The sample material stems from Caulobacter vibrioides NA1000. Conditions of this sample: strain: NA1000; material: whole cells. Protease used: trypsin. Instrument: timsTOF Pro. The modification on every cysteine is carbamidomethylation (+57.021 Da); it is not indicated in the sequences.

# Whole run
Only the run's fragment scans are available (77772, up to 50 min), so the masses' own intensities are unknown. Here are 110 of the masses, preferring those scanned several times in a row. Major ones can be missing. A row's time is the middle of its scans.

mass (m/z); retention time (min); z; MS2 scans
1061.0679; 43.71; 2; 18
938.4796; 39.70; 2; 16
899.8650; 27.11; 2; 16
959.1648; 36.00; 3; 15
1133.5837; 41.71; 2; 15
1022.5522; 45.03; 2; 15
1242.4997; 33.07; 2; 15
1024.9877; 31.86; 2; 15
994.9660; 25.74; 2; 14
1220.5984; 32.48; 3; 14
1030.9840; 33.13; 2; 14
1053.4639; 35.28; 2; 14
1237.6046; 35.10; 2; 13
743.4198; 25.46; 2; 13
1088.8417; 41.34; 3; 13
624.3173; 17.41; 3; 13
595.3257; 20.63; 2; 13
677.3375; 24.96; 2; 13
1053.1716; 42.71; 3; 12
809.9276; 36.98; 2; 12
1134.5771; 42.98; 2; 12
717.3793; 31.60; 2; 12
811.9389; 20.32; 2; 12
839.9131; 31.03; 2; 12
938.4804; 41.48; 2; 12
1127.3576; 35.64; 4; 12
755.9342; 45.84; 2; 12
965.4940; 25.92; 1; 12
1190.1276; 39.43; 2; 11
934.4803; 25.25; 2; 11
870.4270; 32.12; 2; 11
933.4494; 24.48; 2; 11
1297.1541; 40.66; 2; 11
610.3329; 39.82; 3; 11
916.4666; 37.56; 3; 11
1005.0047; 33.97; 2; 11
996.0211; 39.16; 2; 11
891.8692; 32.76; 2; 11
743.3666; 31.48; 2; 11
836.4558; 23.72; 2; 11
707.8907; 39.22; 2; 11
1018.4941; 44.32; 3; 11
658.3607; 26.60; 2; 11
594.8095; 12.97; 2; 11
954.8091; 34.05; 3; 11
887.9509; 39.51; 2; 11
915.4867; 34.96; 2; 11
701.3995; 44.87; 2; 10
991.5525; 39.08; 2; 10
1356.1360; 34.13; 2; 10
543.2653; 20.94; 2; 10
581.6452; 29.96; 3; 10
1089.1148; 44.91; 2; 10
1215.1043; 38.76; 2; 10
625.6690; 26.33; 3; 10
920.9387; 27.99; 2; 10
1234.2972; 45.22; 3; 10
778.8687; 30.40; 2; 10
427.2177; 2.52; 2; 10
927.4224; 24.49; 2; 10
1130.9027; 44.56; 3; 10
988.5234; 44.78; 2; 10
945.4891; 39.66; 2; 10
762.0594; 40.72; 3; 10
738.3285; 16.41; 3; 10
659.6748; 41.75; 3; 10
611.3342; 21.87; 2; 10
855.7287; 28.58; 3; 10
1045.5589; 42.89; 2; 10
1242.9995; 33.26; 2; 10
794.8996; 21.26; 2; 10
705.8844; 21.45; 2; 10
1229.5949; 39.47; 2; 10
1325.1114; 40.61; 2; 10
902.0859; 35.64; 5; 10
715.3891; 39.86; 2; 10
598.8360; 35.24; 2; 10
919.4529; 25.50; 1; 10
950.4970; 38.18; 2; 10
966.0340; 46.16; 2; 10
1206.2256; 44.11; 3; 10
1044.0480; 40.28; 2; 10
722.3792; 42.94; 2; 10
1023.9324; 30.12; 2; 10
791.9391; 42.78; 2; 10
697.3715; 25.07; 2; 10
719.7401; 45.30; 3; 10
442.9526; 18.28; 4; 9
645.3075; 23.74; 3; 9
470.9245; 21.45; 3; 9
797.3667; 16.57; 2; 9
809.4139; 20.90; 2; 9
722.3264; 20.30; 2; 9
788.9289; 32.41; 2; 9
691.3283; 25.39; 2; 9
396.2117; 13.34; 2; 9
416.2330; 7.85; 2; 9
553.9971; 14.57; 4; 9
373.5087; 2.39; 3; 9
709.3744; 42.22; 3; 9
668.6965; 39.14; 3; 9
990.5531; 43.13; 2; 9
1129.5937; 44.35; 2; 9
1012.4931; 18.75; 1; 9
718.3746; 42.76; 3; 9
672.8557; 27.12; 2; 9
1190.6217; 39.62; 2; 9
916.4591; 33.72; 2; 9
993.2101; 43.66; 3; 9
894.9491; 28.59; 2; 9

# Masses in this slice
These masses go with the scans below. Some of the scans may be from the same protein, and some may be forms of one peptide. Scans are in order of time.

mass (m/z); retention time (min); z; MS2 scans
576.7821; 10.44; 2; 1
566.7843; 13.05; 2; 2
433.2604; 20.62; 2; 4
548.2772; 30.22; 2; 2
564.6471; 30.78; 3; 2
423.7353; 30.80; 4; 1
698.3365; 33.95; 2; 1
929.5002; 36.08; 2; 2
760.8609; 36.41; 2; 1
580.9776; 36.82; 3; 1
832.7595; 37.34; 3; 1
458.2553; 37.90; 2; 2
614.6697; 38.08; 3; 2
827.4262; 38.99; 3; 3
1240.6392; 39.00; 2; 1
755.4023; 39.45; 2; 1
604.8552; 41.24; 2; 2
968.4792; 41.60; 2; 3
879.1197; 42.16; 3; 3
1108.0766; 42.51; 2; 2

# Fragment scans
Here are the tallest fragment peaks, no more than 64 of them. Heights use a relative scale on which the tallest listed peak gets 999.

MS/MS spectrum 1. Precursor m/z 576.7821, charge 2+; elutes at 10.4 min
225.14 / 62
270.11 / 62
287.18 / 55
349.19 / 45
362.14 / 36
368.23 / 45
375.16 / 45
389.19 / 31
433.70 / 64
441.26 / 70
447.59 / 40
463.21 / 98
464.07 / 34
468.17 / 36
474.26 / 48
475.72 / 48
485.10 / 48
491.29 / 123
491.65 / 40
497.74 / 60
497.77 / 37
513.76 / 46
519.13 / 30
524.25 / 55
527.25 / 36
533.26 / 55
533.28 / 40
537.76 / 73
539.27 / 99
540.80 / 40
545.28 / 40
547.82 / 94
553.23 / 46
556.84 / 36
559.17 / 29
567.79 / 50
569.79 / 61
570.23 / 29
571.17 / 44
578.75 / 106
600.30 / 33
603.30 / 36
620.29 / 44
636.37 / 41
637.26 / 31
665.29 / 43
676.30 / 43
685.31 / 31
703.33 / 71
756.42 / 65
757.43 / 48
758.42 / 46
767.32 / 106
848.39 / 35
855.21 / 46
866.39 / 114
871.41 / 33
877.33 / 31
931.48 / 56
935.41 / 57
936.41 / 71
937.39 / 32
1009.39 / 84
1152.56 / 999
Call: GTKVM(ox)SEADAK, high, 99%
Fragment annotation:
ion	m/z
precursor	1152.56
y8	866.39
y7	767.32
y10-H2O²⁺	539.27
y7-CH4SO	703.33
y8²⁺	433.70
y9²⁺	497.74
b9	935.41
y5	533.26
b3	287.18
b4-H2O	368.23
y7-H2O²⁺	375.16
y6	620.29
b5	533.28
y8-H2O	848.39

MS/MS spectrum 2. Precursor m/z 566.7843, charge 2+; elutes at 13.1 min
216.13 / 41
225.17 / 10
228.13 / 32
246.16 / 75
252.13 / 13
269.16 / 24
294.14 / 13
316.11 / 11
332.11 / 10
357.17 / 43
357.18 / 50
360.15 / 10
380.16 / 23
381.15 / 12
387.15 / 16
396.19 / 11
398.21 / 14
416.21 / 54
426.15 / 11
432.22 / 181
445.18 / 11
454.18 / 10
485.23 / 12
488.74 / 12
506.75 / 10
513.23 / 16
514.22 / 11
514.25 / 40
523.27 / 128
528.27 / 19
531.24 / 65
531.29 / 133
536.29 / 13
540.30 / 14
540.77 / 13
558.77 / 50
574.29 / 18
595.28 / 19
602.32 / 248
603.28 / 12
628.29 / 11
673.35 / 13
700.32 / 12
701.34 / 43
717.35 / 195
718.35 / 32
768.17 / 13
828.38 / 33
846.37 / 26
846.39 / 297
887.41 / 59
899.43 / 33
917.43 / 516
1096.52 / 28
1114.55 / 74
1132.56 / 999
Call: SKAEDAVGEAR, high, 99%
Fragment annotation:
ion	m/z
precursor	1132.56
y9	917.43
y8	846.39
y6	602.32
y7	717.35
y4	432.22
y5	531.29
y10²⁺	523.27
y2	246.16
b5	531.24
b9	887.41
b4	416.21
b7	701.34
b2	216.13
y5-NH3	514.25
y8-H2O	828.38
y9-H2O	899.43
int(AVG)	228.13
b3-H2O	269.16
b5-H2O	513.23
int(AEDA)	387.15
b4-H2O	398.21
a7	673.35
y7-NH3	700.32
b5-NH3	514.22

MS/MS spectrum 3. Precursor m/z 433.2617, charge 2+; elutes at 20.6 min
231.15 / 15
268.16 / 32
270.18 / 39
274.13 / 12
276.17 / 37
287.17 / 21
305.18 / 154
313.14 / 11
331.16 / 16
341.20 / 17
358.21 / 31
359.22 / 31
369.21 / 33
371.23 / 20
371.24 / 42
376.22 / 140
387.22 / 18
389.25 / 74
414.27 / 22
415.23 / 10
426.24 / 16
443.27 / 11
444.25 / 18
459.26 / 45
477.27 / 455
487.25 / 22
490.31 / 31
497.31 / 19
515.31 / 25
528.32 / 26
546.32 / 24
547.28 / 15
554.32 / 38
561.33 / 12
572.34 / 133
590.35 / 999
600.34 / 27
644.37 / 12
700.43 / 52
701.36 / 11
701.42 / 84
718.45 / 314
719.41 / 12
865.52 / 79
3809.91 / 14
Call: FKLTATGK, high, 99%
Fragment annotation:
ion	m/z
y6	590.35
y5	477.27
y7	718.45
y3	305.18
y4	376.22
y6-H2O	572.34
y7-NH3	701.42
precursor	865.52
b3	389.25
y7-H2O	700.43
y5-H2O	459.26
b3-H2O	371.24
b2	276.17
y4-H2O	358.21
b4	490.31
int(KLTA)	414.27
y3-H2O	287.17
int(TATG)	331.16
b6-H2O	644.37
b7	719.41
b5	561.33

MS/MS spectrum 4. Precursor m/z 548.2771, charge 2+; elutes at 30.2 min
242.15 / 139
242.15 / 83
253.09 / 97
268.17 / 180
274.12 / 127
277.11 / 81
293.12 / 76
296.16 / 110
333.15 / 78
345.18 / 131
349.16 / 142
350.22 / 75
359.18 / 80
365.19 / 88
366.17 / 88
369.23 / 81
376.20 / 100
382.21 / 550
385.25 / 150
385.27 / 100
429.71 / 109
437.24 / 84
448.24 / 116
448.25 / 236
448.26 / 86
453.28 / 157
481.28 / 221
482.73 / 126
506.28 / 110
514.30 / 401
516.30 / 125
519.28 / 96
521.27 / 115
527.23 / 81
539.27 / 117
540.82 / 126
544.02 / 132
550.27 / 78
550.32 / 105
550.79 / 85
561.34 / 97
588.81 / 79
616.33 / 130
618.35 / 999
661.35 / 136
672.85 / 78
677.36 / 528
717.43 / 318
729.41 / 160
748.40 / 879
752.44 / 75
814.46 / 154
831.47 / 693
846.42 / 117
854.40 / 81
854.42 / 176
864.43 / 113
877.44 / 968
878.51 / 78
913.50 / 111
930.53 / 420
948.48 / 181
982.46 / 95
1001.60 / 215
Call: FAEAYEPLR, high, 99%
Fragment annotation:
ion	m/z
y7	877.44
y6	748.40
y5	677.36
y4	514.30
y8	948.48
precursor-H2O²⁺	539.27

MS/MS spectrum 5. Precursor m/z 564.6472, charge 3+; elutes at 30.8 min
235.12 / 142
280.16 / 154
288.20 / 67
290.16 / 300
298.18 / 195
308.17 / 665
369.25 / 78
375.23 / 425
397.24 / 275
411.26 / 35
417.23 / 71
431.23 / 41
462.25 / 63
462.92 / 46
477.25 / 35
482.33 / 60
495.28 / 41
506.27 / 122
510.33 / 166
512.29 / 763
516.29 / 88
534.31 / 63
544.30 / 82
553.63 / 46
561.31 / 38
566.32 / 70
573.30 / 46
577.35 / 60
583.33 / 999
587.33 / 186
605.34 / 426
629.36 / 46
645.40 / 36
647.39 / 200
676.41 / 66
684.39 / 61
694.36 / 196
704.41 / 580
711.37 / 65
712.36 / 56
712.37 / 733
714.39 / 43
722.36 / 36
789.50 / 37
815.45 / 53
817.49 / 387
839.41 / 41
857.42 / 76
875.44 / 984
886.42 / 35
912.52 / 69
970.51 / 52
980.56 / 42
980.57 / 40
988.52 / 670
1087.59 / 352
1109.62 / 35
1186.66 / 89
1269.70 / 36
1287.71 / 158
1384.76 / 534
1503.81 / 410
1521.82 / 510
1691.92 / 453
Call: AVHPTVVLYEAHSIR, high, 99%
Fragment annotation:
ion	m/z
y5	583.33
y7	875.44
y4	512.29
y6	712.37
y8	988.52
b3	308.17
b7	704.41
y12	1384.76
y13	1521.82
precursor	1691.92
b6	605.34
y3	375.23
y13-H2O	1503.81
b8	817.49
y9	1087.59
b3-H2O	290.16
int(PTVV)	397.24
y6-H2O	694.36
int(PTV)	298.18
b6-H2O	587.33
int(PTVVL)	510.33
y11	1287.71
int(PTV-H2O)	280.16
int(HP)	235.12
b5	506.27
y10	1186.66
y9²⁺	544.30
y7-H2O	857.42
y2	288.20
y12³⁺	462.25
a6	577.35
y8-H2O	970.51
b9	980.56
a8	789.50
y11-H2O	1269.70

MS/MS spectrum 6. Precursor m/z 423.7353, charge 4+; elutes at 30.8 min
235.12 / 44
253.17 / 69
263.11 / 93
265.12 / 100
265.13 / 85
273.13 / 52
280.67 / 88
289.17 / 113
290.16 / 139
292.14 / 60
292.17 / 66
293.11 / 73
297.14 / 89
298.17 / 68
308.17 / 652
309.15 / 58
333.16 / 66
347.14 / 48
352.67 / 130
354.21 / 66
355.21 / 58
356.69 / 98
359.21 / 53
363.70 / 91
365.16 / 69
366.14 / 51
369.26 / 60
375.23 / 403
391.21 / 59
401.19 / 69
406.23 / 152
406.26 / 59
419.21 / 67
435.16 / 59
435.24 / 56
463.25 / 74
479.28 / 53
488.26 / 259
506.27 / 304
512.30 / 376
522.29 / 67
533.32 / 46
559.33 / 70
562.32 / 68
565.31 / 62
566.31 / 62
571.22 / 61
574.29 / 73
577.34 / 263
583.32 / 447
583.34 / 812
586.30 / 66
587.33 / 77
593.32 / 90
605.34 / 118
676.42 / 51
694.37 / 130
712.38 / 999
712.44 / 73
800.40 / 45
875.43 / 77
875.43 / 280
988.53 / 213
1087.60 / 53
Same neutral mass as scan 5, at another charge and at about the same time. The peaks in common include scan 5's b6, y3, y4, y5, y6, y7, y8 and y9.
Call: AVHPTVVLYEAHSIR, high, 99%
Fragment annotation:
ion	m/z
y6	712.38
y5	583.34
b3	308.17
y3	375.23
y4	512.30
b5	506.27
y7	875.43
b5-H2O	488.26
y8	988.53
b3-H2O	290.16
y6-H2O	694.37
b6	605.34
y6²⁺	356.69
b6-H2O	587.33
int(PTV)	298.17
y5²⁺	292.17
y5-H2O	565.31
y5-NH3	566.31
int(VHPT)	435.24
y9	1087.60
int(HP)	235.12

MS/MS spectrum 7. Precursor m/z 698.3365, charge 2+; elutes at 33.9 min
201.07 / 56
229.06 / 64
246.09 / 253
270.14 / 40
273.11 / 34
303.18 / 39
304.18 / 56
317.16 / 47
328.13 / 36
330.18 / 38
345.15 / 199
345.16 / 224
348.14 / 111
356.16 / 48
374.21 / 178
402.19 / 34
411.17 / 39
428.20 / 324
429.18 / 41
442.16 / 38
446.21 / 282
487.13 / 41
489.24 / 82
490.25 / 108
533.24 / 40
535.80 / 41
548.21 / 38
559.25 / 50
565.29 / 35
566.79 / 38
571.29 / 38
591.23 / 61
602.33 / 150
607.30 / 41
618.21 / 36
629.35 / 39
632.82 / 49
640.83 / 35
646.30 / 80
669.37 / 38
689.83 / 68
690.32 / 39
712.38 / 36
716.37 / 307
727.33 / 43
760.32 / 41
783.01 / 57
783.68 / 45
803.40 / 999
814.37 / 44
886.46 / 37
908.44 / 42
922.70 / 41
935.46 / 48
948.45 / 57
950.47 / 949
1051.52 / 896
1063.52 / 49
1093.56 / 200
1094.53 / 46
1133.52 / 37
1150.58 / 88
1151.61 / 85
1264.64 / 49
Call: MNVTFSNLDAQR, high, 99%
Fragment annotation:
ion	m/z
y7	803.40
y8	950.47
y9	1051.52
b4-H2O	428.20
y6	716.37
b4	446.21
b2	246.09
b3	345.16
y3	374.21
y5	602.33
y10	1150.58
y4	489.24
precursor-NH3²⁺	689.83
b2-NH3	229.06
y11	1264.64
y11²⁺	632.82
a3	317.16
b4-NH3	429.18
y2	303.18
y10-H2O²⁺	566.79
b3-NH3	328.13

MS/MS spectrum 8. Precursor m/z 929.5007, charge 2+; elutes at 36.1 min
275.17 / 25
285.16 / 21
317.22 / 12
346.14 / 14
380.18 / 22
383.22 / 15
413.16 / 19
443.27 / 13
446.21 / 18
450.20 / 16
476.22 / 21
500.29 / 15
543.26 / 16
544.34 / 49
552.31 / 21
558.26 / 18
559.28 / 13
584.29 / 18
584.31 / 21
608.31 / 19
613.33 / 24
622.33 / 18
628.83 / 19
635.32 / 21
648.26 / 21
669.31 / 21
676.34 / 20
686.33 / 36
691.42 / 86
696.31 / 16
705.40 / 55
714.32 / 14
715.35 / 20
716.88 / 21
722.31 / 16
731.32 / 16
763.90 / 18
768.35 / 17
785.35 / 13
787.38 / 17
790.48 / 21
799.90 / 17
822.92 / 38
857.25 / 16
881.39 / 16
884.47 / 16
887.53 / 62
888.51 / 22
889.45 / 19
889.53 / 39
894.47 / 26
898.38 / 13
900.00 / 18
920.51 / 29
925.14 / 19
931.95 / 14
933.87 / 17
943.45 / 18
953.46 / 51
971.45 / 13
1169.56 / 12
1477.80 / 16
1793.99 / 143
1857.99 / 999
Call: TLSM(ox)HQASVPVFVQGLK, high, 99%
Fragment annotation:
ion	m/z
precursor	1857.99
y6	691.42
y8	887.53
y13²⁺	705.40
b9-H2O	953.46
y5	544.34
a6	686.33
y7	790.48
b11²⁺	584.29
b15²⁺	799.90
b6-H2O	696.31
b6	714.32
b7	785.35
b9	971.45
y3	317.22

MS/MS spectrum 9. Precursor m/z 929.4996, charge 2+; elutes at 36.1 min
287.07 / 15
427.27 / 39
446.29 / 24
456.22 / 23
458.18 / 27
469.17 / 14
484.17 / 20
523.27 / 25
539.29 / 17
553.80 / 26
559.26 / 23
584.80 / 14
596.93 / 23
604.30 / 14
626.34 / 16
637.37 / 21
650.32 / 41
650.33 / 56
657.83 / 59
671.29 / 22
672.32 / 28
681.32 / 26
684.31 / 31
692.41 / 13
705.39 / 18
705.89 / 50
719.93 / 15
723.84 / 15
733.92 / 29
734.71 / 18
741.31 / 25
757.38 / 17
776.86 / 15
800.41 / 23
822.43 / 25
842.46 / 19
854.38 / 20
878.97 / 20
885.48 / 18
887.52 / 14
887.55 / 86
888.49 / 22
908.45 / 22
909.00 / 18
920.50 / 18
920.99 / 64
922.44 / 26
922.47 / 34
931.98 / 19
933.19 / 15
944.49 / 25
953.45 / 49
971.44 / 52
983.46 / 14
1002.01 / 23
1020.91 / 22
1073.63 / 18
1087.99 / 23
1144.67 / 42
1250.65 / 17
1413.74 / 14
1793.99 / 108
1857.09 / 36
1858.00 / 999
Same precursor as scan 8 and at about the same time. The peaks in common include scan 8's b9, y8 and y13²⁺.
Call: TLSM(ox)HQASVPVFVQGLK, high, 99%
Fragment annotation:
ion	m/z
precursor	1858.00
y8	887.55
precursor-NH3²⁺	920.99
b12²⁺	657.83
b9	971.44
b9-H2O	953.45
y11	1144.67
y4-H2O	427.27
y15²⁺	822.43
b8-H2O	854.38
y16²⁺	878.97
y13²⁺	705.39
precursor-H2O²⁺	920.50
y10	1073.63
b12-CH4SO	1250.65
b13	1413.74

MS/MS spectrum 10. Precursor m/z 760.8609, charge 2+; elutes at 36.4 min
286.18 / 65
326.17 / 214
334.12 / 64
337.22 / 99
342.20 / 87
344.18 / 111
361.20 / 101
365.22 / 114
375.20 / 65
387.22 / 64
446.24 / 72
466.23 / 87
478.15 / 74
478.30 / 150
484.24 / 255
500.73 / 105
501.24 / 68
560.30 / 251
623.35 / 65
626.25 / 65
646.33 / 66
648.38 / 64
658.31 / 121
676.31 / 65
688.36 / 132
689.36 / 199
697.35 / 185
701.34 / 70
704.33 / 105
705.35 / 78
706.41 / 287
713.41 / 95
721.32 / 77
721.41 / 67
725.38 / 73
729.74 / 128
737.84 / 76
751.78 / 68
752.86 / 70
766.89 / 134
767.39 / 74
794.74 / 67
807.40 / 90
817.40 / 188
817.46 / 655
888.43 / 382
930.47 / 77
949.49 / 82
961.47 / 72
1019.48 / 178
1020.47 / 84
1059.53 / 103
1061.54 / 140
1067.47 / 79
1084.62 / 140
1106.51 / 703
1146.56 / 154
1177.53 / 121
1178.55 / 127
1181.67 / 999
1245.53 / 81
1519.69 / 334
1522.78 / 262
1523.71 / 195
Call: ETLASMAEQAQWR, high, 99%
Fragment annotation:
ion	m/z
y9	1106.51
y7	888.43
b5-H2O	484.24
y4	560.30
b3-H2O	326.17
y6	817.40
y8	1019.48
y5	688.36
y10	1177.53
b3	344.18
b7	704.33
y2	361.20
y8-H2O²⁺	501.24
int(TLA)	286.18

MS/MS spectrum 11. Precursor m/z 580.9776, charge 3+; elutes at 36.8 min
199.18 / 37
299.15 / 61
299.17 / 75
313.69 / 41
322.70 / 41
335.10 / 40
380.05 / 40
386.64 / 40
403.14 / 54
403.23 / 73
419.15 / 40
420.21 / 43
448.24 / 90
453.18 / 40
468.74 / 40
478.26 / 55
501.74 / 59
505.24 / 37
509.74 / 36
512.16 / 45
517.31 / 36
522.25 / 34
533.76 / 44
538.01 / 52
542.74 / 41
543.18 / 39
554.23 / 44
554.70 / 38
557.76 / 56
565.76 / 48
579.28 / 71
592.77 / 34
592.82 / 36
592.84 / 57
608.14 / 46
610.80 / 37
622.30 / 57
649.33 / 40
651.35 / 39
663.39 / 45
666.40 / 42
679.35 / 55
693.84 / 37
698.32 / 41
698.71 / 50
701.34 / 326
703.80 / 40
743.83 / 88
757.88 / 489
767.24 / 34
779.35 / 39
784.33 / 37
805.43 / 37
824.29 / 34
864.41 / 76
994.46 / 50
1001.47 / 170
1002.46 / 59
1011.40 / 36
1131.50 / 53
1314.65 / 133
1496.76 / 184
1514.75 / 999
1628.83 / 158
Call: IIISAIEHDAVMETAK, high, 99%
Fragment annotation:
ion	m/z
y14	1514.75
y14²⁺	757.88
y13²⁺	701.34
y9	1001.47
y12	1314.65
y4	448.24
y8	864.41
y5	579.28
y11²⁺	622.30
y10²⁺	565.76

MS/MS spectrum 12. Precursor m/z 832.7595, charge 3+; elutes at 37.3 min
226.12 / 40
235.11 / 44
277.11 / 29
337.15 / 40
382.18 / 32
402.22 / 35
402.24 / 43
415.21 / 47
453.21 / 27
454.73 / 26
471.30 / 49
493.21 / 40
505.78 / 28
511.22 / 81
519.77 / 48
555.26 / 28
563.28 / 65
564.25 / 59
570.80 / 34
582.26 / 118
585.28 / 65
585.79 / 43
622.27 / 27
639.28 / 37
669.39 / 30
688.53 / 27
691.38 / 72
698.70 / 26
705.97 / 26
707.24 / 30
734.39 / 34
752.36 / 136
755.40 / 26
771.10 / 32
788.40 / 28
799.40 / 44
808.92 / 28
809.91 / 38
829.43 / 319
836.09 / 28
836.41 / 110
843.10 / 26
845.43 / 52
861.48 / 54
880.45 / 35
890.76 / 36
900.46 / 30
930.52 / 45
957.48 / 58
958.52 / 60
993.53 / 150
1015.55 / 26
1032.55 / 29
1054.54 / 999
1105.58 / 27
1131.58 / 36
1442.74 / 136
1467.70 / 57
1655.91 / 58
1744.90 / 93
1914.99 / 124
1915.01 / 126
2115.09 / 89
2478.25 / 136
Call: SFFEAGIKPPPGVDPGAPM(ox)NPNLK, high, 99%
Fragment annotation:
ion	m/z
y10	1054.54
y7	829.43
y20²⁺	993.53
b7	752.36
b14	1442.74
y19	1915.01
b5	582.26
y17	1744.90
y21	2115.09
b4	511.22
int(PPPGVD)	563.28
y11²⁺	585.28
b5-H2O	564.25
y9	957.48
y4	471.30
y7²⁺	415.21
b2	235.11
int(PGA)	226.12
b4-H2O	493.21
b6	639.28
y22²⁺	1131.58
b8	880.45
b3	382.18
y8	900.46
y16²⁺	808.92

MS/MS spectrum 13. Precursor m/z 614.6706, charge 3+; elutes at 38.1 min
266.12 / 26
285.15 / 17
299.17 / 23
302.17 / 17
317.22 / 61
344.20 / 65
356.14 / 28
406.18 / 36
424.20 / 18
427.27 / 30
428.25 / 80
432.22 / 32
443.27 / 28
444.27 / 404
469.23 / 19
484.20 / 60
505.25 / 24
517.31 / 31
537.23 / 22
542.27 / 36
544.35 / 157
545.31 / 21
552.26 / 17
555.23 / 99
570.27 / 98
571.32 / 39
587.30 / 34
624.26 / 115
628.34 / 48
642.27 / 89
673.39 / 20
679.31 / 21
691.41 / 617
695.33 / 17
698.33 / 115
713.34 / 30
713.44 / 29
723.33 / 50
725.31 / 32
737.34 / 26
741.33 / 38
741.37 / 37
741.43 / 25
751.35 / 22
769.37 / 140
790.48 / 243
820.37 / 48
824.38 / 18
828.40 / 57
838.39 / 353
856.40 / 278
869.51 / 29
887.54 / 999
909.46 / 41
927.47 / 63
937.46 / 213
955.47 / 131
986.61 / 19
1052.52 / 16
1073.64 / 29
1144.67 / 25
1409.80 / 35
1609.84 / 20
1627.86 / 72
Against scan 9, this peptide measures about 15.99 Da lighter. Recurring here: that scan's y8, y10 and y11. Moved by the same mass: that scan's b9 to 955.47.
Call: TLSMHQASVPVFVQGLK, high, 99%
Fragment annotation:
ion	m/z
y8	887.54
y6	691.41
y8²⁺	444.27
b8-H2O	838.39
b8	856.40
y7	790.48
b9-H2O	937.46
y5	544.35
b7	769.37
b9	955.47
b6	698.33
b5	570.27
y4-NH3	428.25
y15	1627.86
int(PVF)	344.20
a9	927.47
y3	317.22
int(SMHQ)	484.20
a8	828.40
int(PVFVQG)	628.34
int(PVFVQ)	571.32
a7	741.37
a5	542.27
y13	1409.80
int(FVQG)	432.22
y4-H2O	427.27
y10	1073.64
int(VPVF)	443.27
int(SMH)	356.14
int(HQ)	266.12
y11	1144.67
int(QGL)	299.17
b7-H2O	751.35
y15-H2O	1609.84
b9-H2O²⁺	469.23
y9	986.61
b5-H2O	552.26
b3	302.17
b10	1052.52

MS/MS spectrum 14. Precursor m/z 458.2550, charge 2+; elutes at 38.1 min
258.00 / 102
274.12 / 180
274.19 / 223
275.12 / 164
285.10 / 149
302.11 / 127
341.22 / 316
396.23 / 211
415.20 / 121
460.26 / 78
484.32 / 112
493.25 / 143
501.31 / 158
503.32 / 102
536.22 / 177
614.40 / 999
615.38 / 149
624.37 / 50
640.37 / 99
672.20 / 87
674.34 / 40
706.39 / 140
Call: DWLQVVR, fairly high, 85%
Fragment annotation:
ion	m/z
y5	614.40
int(LQV)	341.22
y2	274.19
a2	274.12
y4	501.31
b3	415.20

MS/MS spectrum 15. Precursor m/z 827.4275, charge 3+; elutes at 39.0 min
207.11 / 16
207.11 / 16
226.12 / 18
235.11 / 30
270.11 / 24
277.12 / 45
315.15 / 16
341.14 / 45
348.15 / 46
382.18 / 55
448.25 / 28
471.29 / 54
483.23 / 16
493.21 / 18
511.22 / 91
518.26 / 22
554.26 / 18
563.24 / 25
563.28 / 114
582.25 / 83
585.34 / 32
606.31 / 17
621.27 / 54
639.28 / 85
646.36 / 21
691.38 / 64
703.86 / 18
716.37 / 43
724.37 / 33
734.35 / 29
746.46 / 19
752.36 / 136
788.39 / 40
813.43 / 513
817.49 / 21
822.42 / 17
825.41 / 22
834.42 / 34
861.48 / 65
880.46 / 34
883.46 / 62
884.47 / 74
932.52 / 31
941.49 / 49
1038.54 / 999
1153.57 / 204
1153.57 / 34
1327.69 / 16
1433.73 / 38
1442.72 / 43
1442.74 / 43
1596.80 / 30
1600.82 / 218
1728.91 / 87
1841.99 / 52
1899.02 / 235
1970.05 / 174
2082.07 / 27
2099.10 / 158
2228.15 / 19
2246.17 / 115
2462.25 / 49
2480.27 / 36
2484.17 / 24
Against scan 12, the neutral mass is about 16.00 Da lighter. Recurring here: scan 12's b3, b4, b5, b6, b7, b8, b14 and y4. Shifted by that mass: that scan's y7 to 813.43, y8 to 884.47, y9 to 941.49, y10 to 1038.54, y17 to 1728.91.
Call: SFFEAGIKPPPGVDPGAPMNPNLK, high, 99%
Fragment annotation:
ion	m/z
y10	1038.54
y7	813.43
y19	1899.02
y16	1600.82
y11	1153.57
y20	1970.05
y21	2099.10
b7	752.36
y22	2246.17
int(PPPGVD)	563.28
b4	511.22
y17	1728.91
b6	639.28
b5	582.25
y8	884.47
b3	382.18
b6-H2O	621.27
y4	471.29
y18	1841.99
y9	941.49
int(FEA)	348.15
int(DPGA)	341.14
int(FE)	277.12
b14	1442.74
precursor	2480.27
b8	880.46
b17²⁺	834.42
a7	724.37
y5	585.34
b16	1596.80
b2	235.11
b7-H2O	734.35
int(PPPGV)	448.25
y21-NH3	2082.07
int(DPG)	270.11
b17-H2O²⁺	825.41
y22-H2O	2228.15
a5	554.26
b4-H2O	493.21
int(PGA)	226.12
y14²⁺	703.86
b12-NH3²⁺	606.31
b13	1327.69
a2	207.11
a4	483.23

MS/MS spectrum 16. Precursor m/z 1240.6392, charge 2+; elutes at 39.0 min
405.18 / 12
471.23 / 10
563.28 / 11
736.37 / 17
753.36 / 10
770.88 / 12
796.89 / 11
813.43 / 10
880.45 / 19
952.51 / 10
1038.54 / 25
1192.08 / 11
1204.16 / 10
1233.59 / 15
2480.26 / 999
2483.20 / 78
The same neutral mass as scan 15, at another charge and at about the same time. Shared peaks include that scan's b8, y7 and y10.
Call: SFFEAGIKPPPGVDPGAPMNPNLK, low, 60%
Fragment annotation:
ion	m/z
precursor	2480.26
y10	1038.54
b8	880.45
y7	813.43

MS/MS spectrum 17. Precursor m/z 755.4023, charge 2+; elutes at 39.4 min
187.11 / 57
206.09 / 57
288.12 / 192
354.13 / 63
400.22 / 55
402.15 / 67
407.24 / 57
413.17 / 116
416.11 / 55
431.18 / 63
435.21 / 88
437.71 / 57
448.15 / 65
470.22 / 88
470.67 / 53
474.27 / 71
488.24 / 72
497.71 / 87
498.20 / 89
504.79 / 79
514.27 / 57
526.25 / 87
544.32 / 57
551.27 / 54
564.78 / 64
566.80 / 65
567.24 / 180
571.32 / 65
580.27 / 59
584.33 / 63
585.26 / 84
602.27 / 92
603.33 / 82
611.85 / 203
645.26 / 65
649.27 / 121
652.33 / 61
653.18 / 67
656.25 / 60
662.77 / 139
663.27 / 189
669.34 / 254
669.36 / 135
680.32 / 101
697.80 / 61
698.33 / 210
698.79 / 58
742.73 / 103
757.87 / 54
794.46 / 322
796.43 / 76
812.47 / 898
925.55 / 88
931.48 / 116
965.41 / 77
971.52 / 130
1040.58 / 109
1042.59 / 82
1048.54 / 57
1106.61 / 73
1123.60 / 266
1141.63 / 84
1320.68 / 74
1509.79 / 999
Call: no reliable match

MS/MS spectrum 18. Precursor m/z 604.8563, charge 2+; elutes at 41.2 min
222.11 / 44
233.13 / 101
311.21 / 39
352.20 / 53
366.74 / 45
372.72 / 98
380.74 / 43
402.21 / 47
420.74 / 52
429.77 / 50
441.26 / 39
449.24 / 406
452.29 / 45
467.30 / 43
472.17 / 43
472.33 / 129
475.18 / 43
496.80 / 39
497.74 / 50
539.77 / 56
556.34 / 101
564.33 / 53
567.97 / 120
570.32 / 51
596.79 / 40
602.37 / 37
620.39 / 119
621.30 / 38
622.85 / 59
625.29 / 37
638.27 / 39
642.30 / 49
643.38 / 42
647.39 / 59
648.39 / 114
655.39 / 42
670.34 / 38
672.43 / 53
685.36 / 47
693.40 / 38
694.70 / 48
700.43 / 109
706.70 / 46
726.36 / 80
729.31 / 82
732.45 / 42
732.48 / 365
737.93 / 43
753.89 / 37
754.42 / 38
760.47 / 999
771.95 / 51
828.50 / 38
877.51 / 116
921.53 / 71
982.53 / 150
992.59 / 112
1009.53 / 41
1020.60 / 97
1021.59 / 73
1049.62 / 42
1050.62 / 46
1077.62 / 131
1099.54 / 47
Call: IIRTYLPYGL, high, 99%
Fragment annotation:
ion	m/z
b6	760.47
y4	449.24
a6	732.48
y8	982.53
b9	1077.62
a8	992.59
b8	1020.60
b5	647.39
b6²⁺	380.74
b4-NH3	467.30

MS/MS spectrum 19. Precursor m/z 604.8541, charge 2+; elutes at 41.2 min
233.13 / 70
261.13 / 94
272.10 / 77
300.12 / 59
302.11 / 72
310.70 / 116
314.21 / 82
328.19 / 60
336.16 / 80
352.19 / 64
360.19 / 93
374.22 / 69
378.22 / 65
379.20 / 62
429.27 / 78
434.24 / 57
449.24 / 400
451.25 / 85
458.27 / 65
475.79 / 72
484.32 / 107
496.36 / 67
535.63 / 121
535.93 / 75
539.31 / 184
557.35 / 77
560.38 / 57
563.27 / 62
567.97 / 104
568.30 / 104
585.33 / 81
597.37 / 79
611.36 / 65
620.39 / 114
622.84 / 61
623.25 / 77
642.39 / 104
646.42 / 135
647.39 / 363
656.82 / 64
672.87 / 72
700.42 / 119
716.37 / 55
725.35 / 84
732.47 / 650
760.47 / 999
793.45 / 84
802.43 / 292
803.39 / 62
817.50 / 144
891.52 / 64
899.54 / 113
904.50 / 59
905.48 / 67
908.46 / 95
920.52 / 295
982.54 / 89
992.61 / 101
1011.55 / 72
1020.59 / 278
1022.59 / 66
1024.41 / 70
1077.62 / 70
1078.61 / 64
Same precursor as scan 18 and at about the same time. Shared peaks include scan 18's b5, b6, b8, b9, y4 and y8.
Call: IIRTYLPYGL, high, 99%
Fragment annotation:
ion	m/z
b6	760.47
a6	732.47
y4	449.24
b5	647.39
b8	1020.59
b9²⁺	539.31
b4	484.32
y8	982.54
b7²⁺	429.27
b9	1077.62
y3	352.19
y9-NH3	1078.61

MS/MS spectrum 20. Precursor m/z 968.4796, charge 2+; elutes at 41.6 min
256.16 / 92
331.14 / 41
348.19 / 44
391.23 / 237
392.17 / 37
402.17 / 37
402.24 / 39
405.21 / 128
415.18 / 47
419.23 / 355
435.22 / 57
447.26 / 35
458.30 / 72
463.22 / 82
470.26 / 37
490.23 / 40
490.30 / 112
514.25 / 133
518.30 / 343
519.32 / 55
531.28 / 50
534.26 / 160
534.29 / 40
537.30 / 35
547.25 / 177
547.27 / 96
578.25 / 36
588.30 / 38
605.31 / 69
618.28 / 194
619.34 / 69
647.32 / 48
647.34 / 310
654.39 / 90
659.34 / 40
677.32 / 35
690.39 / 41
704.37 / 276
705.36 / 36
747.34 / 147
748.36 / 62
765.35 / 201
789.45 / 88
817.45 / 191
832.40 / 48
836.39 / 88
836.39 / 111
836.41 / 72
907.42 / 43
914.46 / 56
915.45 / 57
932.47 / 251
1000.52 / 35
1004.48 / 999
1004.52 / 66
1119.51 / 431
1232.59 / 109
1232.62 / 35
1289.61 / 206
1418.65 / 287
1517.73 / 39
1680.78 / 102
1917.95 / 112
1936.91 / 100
Call: AIAYVEGLDPAAFAGAEDR, high, 99%
Fragment annotation:
ion	m/z
y10	1004.48
y11	1119.51
b4	419.23
b5	518.30
b6	647.34
y14	1418.65
b7	704.37
b9	932.47
a4	391.23
y13	1289.61
y7	765.35
y6	618.28
b8	817.45
y5	547.25
y7-H2O	747.34
a5	490.30
y8	836.39
y12	1232.59
y16	1680.78
b3	256.16
a8	789.45
int(AYVE)	463.22
a6	619.34
b9-H2O	914.46
int(EGLD)	415.18
int(IAY)	348.19
y9	907.42
y4	490.23
y15	1517.73
int(IAYV)	447.26

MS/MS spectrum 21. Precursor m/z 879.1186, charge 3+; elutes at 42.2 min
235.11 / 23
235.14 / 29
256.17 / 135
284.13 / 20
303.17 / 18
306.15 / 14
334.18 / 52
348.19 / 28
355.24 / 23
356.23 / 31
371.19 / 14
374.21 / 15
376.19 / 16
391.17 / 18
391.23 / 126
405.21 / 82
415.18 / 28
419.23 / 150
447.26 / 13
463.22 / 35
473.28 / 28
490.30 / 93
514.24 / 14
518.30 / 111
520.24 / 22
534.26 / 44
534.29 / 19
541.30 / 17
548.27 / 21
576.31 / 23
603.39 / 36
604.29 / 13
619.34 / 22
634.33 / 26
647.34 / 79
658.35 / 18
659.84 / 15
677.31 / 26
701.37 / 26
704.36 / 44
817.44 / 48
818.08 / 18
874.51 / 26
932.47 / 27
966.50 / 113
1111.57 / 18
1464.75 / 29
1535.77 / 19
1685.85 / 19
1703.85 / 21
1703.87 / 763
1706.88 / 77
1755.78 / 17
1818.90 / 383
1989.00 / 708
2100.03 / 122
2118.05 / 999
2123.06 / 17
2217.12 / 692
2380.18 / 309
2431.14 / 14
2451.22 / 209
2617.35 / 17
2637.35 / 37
Against scan 20, the neutral mass is about 699.39 Da heavier. The peaks in common include scan 20's b3, b4, b5, b6, b7, b8 and b9. Moved by the same mass: scan 20's y7 to 1464.75 (y13 here), y8 to 1535.77 (y14 here), y10 to 1703.87 (y16 here), y11 to 1818.90 (y17 here), y13 to 1989.00 (y19 here).
Call: AIAYVEGLDPAAFAGAEDRDITLTR, high, 99%
Fragment annotation:
ion	m/z
y20	2118.05
y16	1703.87
y19	1989.00
y21	2217.12
y17	1818.90
y22	2380.18
y23	2451.22
b4	419.23
b3	256.17
a4	391.23
y20-H2O	2100.03
y18²⁺	966.50
b5	518.30
y4	490.30
b6	647.34
int(AYV)	334.18
b8	817.44
b7	704.36
y5	603.39
int(AYVE)	463.22
y13	1464.75
int(EGLD)	415.18
y4-NH3	473.28
int(IAY)	348.19
b9	932.47
y7	874.51
int(AY)	235.11
a6	619.34
y14	1535.77
y16-H2O	1685.85

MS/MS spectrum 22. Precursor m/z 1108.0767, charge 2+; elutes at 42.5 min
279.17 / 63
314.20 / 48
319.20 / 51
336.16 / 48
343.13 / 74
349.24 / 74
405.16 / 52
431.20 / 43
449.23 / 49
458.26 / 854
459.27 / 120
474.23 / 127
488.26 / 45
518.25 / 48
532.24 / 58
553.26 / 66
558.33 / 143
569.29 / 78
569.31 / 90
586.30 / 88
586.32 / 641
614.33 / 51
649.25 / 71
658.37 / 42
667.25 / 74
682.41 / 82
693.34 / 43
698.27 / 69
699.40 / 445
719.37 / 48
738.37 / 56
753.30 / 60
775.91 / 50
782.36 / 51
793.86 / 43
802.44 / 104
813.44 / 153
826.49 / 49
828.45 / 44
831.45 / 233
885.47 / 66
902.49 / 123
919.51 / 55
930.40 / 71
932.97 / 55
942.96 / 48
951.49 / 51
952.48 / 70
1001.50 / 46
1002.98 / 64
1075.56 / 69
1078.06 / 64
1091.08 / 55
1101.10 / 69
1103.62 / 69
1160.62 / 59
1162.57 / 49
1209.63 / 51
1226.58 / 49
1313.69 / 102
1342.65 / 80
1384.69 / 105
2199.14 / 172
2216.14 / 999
Call: TLVCLMLANNETGVIQPVDK, fairly high, 90%
Fragment annotation:
ion	m/z
y4	458.26
y5	586.32
y6	699.40
b7	831.45
b7-H2O	813.44
b4	474.23
b8	902.49
y13	1384.69
y12	1313.69
b5-H2O	569.31
b12-H2O	1342.65
y5-NH3	569.29
int(CLM)	405.16
y17²⁺	951.49
int(CLML)	518.25
y17-NH3²⁺	942.96

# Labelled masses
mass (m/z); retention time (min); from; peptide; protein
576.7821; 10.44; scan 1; GTKVM(ox)SEADAK; rpmI
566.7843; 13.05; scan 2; SKAEDAVGEAR; Methyl-accepting chemotaxis protein (A0A0H3CDH7)
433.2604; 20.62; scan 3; FKLTATGK; rpmI
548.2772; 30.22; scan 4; FAEAYEPLR; Methyl-accepting chemotaxis protein (A0A0H3CDH7)
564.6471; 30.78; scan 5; AVHPTVVLYEAHSIR; N-formylglutamate deformylase (A0A0H3C694)
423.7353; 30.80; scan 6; AVHPTVVLYEAHSIR; N-formylglutamate deformylase (A0A0H3C694)
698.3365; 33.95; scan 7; MNVTFSNLDAQR; Methyl-accepting chemotaxis protein (A0A0H3CDH7)
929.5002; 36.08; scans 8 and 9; TLSM(ox)HQASVPVFVQGLK; DUF1993 domain-containing protein (A0A0H3CD32)
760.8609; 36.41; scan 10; ETLASMAEQAQWR; Cysteine desulfurase (A0A0H3CAQ6)
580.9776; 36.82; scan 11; IIISAIEHDAVMETAK; Cysteine desulfurase (A0A0H3CAQ6)
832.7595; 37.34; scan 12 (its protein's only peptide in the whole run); SFFEAGIKPPPGVDPGAPM(ox)NPNLK; DUF1467 domain-containing protein (A0A0H3CAW3) (rests on one peptide)
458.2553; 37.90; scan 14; DWLQVVR; N-formylglutamate deformylase (A0A0H3C694)
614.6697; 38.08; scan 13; TLSMHQASVPVFVQGLK; DUF1993 domain-containing protein (A0A0H3CD32)
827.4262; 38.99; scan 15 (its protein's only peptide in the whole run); SFFEAGIKPPPGVDPGAPMNPNLK; DUF1467 domain-containing protein (A0A0H3CAW3) (rests on one peptide)
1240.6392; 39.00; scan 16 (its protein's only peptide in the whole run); SFFEAGIKPPPGVDPGAPMNPNLK (uncertain); DUF1467 domain-containing protein (A0A0H3CAW3), if the peptide is right (rests on one peptide)
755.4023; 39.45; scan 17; no label; -
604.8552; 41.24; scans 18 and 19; IIRTYLPYGL; rpmI
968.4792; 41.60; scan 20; AIAYVEGLDPAAFAGAEDR; DUF1993 domain-containing protein (A0A0H3CD32)
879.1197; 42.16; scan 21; AIAYVEGLDPAAFAGAEDRDITLTR; DUF1993 domain-containing protein (A0A0H3CD32)
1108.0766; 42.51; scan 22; TLVCLMLANNETGVIQPVDK; Cysteine desulfurase (A0A0H3CAQ6)

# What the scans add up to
- Scans 1, 3, 18 and 19: 3 peptides of Large ribosomal subunit protein bL35 (rpmI, B8H309). These scans cover residues 14-21 and 46-66 of its 66 residues.
- Scans 2, 4 and 7: 3 peptides of Methyl-accepting chemotaxis protein (CCNA_02940, A0A0H3CDH7). These scans cover residues 1-12, 181-191 and 249-257 of its 534 residues.
- Scans 5, 6 and 14: 2 peptides of N-formylglutamate deformylase (CCNA_01009, A0A0H3C694). These scans cover residues 3-9 and 137-151 of its 271 residues.
- Scans 8, 9, 13, 20 and 21: 3 peptides of DUF1993 domain-containing protein (CCNA_03769, A0A0H3CD32). These scans cover residues 2-18 and 96-120 of its 168 residues.
- Scans 10, 11 and 22: 3 peptides of Cysteine desulfurase (CCNA_01941, A0A0H3CAQ6). These scans cover residues 93-108, 140-159 and 253-265 of its 379 residues.